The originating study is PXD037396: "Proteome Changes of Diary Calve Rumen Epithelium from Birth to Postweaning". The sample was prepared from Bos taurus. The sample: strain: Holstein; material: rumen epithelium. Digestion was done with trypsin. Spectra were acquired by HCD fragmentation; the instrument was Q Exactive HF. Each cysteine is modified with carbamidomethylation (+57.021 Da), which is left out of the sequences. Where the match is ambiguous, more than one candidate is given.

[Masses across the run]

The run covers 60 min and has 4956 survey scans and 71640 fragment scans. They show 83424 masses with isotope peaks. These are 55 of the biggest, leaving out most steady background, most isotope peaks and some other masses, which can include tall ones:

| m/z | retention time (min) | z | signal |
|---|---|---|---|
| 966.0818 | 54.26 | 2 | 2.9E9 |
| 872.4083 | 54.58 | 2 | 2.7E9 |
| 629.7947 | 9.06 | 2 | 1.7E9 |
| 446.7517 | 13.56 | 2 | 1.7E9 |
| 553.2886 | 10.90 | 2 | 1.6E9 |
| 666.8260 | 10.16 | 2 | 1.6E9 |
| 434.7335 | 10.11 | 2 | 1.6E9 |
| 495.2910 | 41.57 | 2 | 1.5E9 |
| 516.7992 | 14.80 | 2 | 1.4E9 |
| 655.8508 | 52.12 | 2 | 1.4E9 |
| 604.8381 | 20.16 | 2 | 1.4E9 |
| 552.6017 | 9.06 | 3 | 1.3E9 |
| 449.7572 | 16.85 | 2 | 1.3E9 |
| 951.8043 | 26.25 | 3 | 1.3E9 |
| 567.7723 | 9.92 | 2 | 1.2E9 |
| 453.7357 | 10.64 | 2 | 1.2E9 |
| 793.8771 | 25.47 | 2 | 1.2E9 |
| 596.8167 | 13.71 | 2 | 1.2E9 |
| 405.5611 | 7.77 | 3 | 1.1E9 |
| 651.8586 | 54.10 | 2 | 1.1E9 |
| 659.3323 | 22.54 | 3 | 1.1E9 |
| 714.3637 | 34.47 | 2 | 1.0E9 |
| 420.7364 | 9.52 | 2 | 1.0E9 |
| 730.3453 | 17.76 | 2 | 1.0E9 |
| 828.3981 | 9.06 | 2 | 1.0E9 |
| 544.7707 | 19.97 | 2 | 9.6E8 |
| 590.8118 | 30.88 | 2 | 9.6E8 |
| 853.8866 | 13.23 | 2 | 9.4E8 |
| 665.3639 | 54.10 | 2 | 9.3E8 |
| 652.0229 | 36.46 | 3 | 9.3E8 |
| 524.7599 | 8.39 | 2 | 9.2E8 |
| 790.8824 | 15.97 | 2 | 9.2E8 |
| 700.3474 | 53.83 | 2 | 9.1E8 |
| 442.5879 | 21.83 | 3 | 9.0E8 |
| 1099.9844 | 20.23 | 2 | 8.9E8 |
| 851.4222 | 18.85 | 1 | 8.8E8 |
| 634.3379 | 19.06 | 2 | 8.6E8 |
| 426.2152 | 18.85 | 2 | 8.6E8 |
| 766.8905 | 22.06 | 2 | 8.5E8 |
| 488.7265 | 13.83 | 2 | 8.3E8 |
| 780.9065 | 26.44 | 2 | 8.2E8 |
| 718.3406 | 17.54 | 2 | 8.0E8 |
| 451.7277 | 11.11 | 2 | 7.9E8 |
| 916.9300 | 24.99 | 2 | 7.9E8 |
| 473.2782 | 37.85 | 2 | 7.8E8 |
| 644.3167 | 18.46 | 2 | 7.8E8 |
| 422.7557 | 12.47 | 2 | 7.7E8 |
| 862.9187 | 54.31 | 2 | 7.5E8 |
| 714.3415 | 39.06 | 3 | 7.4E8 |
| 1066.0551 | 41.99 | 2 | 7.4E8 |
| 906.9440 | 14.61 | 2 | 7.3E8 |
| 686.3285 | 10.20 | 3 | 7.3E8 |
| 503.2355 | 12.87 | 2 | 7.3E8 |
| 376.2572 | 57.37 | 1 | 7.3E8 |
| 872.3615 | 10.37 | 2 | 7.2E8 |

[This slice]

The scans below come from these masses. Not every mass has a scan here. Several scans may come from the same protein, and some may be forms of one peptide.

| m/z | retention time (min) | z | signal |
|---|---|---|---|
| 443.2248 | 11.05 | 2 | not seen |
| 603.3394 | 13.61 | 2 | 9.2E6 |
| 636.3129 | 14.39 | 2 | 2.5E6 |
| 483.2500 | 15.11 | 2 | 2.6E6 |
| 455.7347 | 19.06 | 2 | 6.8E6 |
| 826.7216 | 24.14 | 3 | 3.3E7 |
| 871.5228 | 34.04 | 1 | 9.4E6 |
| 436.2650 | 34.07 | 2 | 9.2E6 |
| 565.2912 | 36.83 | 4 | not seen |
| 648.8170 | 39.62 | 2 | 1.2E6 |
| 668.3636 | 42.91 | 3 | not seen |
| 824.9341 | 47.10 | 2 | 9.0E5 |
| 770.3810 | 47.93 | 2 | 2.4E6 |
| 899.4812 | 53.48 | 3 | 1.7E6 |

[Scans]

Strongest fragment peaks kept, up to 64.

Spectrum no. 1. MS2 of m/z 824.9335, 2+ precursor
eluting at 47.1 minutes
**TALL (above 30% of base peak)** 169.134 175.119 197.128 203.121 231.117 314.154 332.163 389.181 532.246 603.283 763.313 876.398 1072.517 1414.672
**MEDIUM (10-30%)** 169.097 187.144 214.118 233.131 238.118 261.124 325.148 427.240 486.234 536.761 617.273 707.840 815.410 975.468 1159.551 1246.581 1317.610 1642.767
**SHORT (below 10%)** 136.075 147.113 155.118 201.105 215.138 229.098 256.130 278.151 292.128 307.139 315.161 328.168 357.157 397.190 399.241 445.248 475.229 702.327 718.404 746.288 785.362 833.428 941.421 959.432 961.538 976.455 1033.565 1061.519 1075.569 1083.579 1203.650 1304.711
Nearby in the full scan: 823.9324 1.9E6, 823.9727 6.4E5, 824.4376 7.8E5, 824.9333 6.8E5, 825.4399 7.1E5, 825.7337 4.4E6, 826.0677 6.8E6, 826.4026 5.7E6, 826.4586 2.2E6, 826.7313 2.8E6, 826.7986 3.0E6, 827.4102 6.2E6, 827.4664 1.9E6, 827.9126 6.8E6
Call: VNMTELDKEISTLR [0.90]
Protein: Disheveled-associated activator of morphogenesis 1 (DAAM1, A0A3Q1MPI7)
Fragment ions:
175.12 → y1
214.12 → b2
718.40 → y6
785.36 → b7-H2O
961.54 → y8
1203.65 → y10
1304.71 → y11
Apparently also in the isolation window: VMTIPYQPMPASSPVICAGGQDR (3+), giving b2 231.12, b3 332.16, b4 445.25, y5 532.25, y6 603.28, y7 763.31, y8 876.40, y9 975.47, b9 1061.52, y10 1072.52, y11 1159.55, y12 1246.58, y14 1414.67, y16 1642.77

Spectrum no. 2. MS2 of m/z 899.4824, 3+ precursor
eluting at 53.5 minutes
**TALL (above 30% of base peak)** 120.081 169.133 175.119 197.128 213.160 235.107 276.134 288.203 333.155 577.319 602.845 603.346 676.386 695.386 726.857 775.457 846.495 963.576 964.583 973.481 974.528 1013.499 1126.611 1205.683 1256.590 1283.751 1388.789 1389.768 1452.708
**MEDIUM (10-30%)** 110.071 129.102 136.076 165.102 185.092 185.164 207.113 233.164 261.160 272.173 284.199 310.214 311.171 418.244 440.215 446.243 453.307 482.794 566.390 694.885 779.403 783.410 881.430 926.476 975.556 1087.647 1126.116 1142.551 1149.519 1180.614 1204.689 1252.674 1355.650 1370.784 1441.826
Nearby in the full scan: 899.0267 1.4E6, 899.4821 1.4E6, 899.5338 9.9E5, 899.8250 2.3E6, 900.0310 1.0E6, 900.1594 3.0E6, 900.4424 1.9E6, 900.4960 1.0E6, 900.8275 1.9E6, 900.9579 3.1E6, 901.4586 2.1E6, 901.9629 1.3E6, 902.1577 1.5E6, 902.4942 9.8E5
Call: FQGLPEGVQEGLASPVLQAVVPAHPR [0.99]
Protein: V-set and immunoglobulin domain containing 10 like (VSIG10L, F1MKV3)
Fragment ions:
110.07 → imm. H
120.08 → imm. F
175.12 → y1
272.17 → y2
276.13 → b2
310.21 → internal PVL
333.16 → b3
418.24 → a4
446.24 → b4
577.32 → y5
676.39 → y6
775.46 → y7
846.50 → y8
975.56 → y19-H2O²⁺
1087.65 → y10
1126.12 → y22²⁺
1126.61 → y22²⁺+i
1142.55 → b11
1252.67 → b25-H2O²⁺
1283.75 → y12
1370.78 → y13
1441.83 → y14
Apparently also in the isolation window: AYLPVNESFGFTADLR (2+), giving b2 235.11, y2 288.20, y7 779.40, y8 926.48, y9 1013.50, y11 1256.59, y12 1355.65, y13 1452.71

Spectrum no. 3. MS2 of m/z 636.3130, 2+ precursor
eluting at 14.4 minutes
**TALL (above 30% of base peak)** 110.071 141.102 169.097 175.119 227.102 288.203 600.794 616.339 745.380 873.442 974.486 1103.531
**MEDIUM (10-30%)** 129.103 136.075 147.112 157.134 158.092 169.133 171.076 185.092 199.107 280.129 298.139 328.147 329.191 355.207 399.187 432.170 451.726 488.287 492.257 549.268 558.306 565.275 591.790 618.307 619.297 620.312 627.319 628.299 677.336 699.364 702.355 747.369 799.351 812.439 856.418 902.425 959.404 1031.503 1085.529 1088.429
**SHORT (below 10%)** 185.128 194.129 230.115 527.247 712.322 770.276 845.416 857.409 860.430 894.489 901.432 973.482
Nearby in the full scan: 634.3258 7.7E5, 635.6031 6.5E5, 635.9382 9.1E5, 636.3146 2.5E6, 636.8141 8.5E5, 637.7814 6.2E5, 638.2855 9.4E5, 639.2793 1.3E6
Call: APETQEGAAELR [0.99]
Protein: V-set and immunoglobulin domain containing 10 like (VSIG10L, F1MKV3)
Fragment ions:
141.10 → a2
158.09 → y1-NH3
169.10 → b2
175.12 → y1
199.11 → internal PE-CO
227.10 → internal PE
230.12 → internal TQ
280.13 → b3-H2O
288.20 → y2
298.14 → b3
328.15 → internal PET
399.19 → b4
488.29 → y4
527.25 → b5
591.79 → y11-H2O²⁺
600.79 → y11²⁺
616.34 → y6
745.38 → y7
856.42 → y8-NH3
873.44 → y8
974.49 → y9
1085.53 → y10-H2O
1103.53 → y10

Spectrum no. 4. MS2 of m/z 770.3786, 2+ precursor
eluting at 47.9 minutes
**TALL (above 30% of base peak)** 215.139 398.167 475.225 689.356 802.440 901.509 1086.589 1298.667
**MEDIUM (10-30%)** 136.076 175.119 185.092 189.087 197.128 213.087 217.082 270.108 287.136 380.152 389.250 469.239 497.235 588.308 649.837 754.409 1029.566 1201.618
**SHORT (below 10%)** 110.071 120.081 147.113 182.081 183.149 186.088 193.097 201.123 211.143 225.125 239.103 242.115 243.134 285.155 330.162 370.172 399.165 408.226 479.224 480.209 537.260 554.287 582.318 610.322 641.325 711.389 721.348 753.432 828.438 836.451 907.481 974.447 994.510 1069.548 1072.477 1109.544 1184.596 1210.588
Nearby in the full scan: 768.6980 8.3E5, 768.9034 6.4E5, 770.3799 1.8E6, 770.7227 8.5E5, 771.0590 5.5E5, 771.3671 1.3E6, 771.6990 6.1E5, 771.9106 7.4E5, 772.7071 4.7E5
Call: SELTDSASVLENFK [0.90]
Protein: Striatin (STRN, A0A3Q1MGW7)
Fragment ions:
120.08 → imm. F
147.11 → y1
189.09 → a2
217.08 → b2
330.16 → b3
408.23 → y3
537.26 → y4
836.45 → y7
907.48 → y8
994.51 → y9
1109.54 → y10
1210.59 → y11

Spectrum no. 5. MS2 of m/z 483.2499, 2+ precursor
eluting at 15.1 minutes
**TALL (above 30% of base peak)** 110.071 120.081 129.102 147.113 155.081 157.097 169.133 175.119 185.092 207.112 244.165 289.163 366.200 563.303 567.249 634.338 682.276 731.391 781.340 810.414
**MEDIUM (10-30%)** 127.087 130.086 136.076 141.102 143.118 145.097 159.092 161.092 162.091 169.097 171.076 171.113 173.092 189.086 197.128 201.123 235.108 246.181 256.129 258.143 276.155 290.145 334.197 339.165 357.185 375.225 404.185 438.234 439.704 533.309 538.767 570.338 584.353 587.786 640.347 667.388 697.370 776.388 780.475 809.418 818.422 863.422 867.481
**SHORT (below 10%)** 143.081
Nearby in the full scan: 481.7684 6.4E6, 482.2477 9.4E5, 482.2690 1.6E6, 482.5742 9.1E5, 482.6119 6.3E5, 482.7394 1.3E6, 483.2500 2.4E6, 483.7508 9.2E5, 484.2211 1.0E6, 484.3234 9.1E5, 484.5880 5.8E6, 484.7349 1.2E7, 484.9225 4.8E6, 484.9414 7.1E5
Call: FSPASTVEK [0.99]
Protein: UDP-glucuronosyltransferase (UGT2A1, G3N150)
Fragment ions:
120.08 → imm. F
129.10 → y1-H2O
130.09 → y1-NH3
147.11 → y1
207.11 → a2
235.11 → b2
256.13 → internal SPA
258.14 → y2-H2O
276.16 → y2
366.20 → y7²⁺
375.23 → y3
563.30 → y5
634.34 → y6
731.39 → y7
818.42 → y8

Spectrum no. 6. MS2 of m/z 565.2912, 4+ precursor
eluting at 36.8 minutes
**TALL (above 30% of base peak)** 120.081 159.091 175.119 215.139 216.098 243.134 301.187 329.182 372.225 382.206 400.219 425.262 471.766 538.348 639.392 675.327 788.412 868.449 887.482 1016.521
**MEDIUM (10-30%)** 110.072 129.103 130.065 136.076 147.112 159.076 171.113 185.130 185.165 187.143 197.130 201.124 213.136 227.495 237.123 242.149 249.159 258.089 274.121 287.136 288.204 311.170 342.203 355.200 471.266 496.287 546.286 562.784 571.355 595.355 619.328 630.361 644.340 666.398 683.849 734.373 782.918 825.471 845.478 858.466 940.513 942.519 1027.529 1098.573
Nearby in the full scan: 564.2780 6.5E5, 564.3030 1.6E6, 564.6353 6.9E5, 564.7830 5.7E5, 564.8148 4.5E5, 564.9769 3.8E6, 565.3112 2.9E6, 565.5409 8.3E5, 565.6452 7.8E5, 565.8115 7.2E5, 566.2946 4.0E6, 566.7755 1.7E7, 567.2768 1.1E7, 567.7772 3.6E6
Call: IIDIIDTTGSGDVNTATVVEPK [0.90]
Protein: Tripeptidyl-peptidase 2 (TPP2, A5PK39)
Fragment ions:
129.10 → y1-H2O
147.11 → y1
342.20 → b3
355.20 → y3-H2O
372.23 → y7²⁺
571.36 → y5
788.41 → y16²⁺
940.51 → y9-H2O
942.52 → b9
1016.52 → y20²⁺

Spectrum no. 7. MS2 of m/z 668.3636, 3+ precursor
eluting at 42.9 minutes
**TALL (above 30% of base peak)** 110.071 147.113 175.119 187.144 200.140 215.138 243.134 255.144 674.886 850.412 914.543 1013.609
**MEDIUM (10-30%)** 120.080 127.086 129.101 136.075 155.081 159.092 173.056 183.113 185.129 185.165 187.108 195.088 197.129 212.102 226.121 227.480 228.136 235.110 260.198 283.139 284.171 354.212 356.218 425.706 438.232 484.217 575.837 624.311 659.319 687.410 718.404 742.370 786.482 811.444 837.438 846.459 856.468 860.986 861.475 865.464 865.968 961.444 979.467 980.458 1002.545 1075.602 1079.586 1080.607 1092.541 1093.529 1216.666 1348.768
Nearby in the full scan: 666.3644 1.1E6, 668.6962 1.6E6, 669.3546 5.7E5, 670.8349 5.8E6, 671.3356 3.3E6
Call: GPGAVWSPTHVQVTVLQAR [0.99]
Protein: Rab11 family-interacting protein 1 (RAB11FIP1, E1BKQ2)
Fragment ions:
110.07 → imm. H
127.09 → a2
155.08 → b2
159.09 → imm. W
175.12 → y1
212.10 → b3
228.14 → internal GAV
255.14 → a4
283.14 → b4
575.84 → y10²⁺
674.89 → y12²⁺
687.41 → y6
718.40 → y13²⁺
786.48 → y7
811.44 → y14²⁺
860.99 → y15²⁺
914.54 → y8
1013.61 → y9
1348.77 → y12
Apparently also in the isolation window: LEIEPEWAYGK (2+), giving y1 147.11, b2 243.13, b3 356.22, y4 438.23, y5 624.31, y7 850.41, y9 1092.54

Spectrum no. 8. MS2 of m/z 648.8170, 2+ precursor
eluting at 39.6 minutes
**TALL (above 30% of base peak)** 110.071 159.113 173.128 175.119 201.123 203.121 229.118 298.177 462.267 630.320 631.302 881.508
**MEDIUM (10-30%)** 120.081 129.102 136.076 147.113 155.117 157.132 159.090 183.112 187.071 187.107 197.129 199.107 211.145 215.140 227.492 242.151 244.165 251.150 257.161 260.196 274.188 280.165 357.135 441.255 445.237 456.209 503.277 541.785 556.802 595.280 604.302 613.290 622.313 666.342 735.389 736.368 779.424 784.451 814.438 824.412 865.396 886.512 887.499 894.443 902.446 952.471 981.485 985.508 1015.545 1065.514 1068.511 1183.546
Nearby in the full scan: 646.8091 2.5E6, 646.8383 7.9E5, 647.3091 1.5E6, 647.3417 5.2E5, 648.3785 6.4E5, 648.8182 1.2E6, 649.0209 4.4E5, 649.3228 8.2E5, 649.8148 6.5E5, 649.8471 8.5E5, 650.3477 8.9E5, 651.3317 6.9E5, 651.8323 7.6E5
Call: LDSSDIYNELK [0.99]
Protein: Tripeptidyl-peptidase 2 (TPP2, A5PK39)
Fragment ions:
129.10 → y1-H2O
136.08 → imm. Y
147.11 → y1
201.12 → a2
229.12 → b2
260.20 → y2
503.28 → y4
613.29 → b6-H2O
631.30 → b6
666.34 → y5
779.42 → y6
894.44 → y7
981.49 → y8
1068.51 → y9
1183.55 → y10

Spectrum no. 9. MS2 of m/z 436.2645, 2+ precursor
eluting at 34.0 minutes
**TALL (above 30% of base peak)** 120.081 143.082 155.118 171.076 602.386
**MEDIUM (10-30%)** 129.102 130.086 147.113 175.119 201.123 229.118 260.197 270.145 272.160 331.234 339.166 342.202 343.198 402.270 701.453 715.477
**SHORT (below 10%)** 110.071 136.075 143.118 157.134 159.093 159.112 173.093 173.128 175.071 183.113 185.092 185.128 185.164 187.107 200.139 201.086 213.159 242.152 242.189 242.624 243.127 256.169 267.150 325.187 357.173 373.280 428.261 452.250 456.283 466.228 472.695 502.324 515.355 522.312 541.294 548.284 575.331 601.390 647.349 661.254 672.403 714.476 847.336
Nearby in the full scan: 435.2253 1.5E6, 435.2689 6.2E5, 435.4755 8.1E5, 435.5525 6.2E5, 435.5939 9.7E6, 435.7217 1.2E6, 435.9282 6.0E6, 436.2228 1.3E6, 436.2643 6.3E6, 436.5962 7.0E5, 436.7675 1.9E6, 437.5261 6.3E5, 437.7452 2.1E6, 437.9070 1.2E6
Call: DIAGIAALK [0.99]
Protein: SUMO interacting motifs containing 1 (SIMC1, A0A3Q1LPE6)
Fragment ions:
129.10 → y1-H2O
130.09 → y1-NH3
147.11 → y1
201.12 → a2
229.12 → b2
242.15 → internal IAG
260.20 → y2
272.16 → a3
331.23 → y3
339.17 → b4-H2O
357.17 → b4
402.27 → y4
452.25 → b5-H2O
515.36 → y5
541.29 → b6

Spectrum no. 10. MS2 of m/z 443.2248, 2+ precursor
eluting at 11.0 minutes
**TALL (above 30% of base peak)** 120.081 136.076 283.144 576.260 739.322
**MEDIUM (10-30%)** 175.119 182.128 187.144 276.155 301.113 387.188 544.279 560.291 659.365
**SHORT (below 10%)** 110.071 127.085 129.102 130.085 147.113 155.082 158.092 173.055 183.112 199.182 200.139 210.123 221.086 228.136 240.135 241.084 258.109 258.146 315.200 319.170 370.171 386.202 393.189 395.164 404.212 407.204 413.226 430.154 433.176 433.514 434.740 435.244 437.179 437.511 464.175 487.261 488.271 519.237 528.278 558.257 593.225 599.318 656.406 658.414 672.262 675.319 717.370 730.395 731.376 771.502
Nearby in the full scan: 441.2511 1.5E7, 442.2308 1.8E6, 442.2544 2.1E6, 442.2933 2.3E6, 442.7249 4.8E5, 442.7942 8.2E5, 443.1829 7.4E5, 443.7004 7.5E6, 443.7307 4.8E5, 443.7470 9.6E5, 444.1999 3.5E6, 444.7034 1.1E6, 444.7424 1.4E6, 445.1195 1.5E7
Call: GPQEALDR [0.35]
Protein: Malonyl-CoA-acyl carrier protein transacylase, mitochondrial (MCAT, E1BPG0), if the peptide is right
Fragment ions:
127.09 → a2
155.08 → b2
158.09 → y1-NH3
175.12 → y1
283.14 → b3
386.20 → y3-NH3
395.16 → b4-NH3
731.38 → y6
Apparently also in the isolation window: FYGDQEK (2+), giving y1 147.11, y2 276.16, y3 404.21, y4 519.24, y5 576.26, y6 739.32

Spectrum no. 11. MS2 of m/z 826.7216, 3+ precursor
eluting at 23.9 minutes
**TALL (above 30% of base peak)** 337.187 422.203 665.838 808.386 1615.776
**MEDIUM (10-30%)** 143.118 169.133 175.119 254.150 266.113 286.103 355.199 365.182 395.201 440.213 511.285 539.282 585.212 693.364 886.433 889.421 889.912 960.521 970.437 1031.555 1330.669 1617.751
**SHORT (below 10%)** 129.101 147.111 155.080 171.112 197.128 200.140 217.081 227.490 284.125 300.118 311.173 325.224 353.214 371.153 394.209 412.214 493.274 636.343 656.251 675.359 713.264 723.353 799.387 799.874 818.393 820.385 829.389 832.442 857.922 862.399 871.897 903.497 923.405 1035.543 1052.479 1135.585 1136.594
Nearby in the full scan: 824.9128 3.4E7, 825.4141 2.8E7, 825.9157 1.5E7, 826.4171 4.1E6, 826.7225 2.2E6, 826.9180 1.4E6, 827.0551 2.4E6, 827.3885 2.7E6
Call: GPEVTSQGVQTSSPGCKQEKEDK via the M+2 peak [0.15]; else GPEVTSQ[Deamidated]GVQTSSPGCKQEKEDK via the M+1 peak [0.10]; else GPEVTSQGVQTSSPGCKQ[Deamidated]EKEDK via the M+1 peak [0.10]; else GPEVTSQGVQ[Deamidated]TSSPGCKQEKEDK via the M+1 peak [0.10]
Protein: Ataxin 2 (ATXN2, E1BE88), if the peptide is right
Fragment ions for the first candidate:
129.10 → y1-H2O
147.11 → y1
155.08 → b2
266.11 → b3-H2O
284.13 → b3
365.18 → b4-H2O
820.39 → precursor-NH3³⁺
889.42 → y16²⁺
970.44 → b19-H2O²⁺

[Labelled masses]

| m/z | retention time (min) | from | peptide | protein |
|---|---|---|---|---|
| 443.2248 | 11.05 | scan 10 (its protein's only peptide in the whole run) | GPQEALDR (only a guess) | MCAT, if the peptide is right (rests on one peptide) |
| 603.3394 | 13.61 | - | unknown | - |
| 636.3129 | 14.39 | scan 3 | APETQEGAAELR | VSIG10L |
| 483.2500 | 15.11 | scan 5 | FSPASTVEK | UGT2A1 |
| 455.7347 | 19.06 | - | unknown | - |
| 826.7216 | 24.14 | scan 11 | GPEVTSQGVQTSSPGCKQEKEDK via the M+2 peak (only a guess) | ATXN2, if the peptide is right |
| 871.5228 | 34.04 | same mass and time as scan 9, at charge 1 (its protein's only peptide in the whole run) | DIAGIAALK | SIMC1 (rests on one peptide) |
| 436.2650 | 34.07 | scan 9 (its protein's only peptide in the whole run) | DIAGIAALK | SIMC1 (rests on one peptide) |
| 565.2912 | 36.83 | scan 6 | IIDIIDTTGSGDVNTATVVEPK | TPP2 |
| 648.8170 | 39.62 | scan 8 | LDSSDIYNELK | TPP2 |
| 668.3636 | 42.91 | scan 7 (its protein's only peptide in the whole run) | GPGAVWSPTHVQVTVLQAR | RAB11FIP1 (rests on one peptide) |
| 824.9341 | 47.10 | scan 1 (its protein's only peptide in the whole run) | VNMTELDKEISTLR | DAAM1 (rests on one peptide) |
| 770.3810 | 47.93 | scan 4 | SELTDSASVLENFK | STRN |
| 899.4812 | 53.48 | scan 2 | FQGLPEGVQEGLASPVLQAVVPAHPR | VSIG10L |

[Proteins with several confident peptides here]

- Scans 2 and 3: 2 peptides of V-set and immunoglobulin domain containing 10 like (VSIG10L, F1MKV3). These scans cover residues 346-357 and 564-589 of its 912 residues.
- Scans 6 and 8: 2 peptides of Tripeptidyl-peptidase 2 (TPP2, A5PK39). These scans cover residues 64-85 and 1036-1046 of its 1249 residues.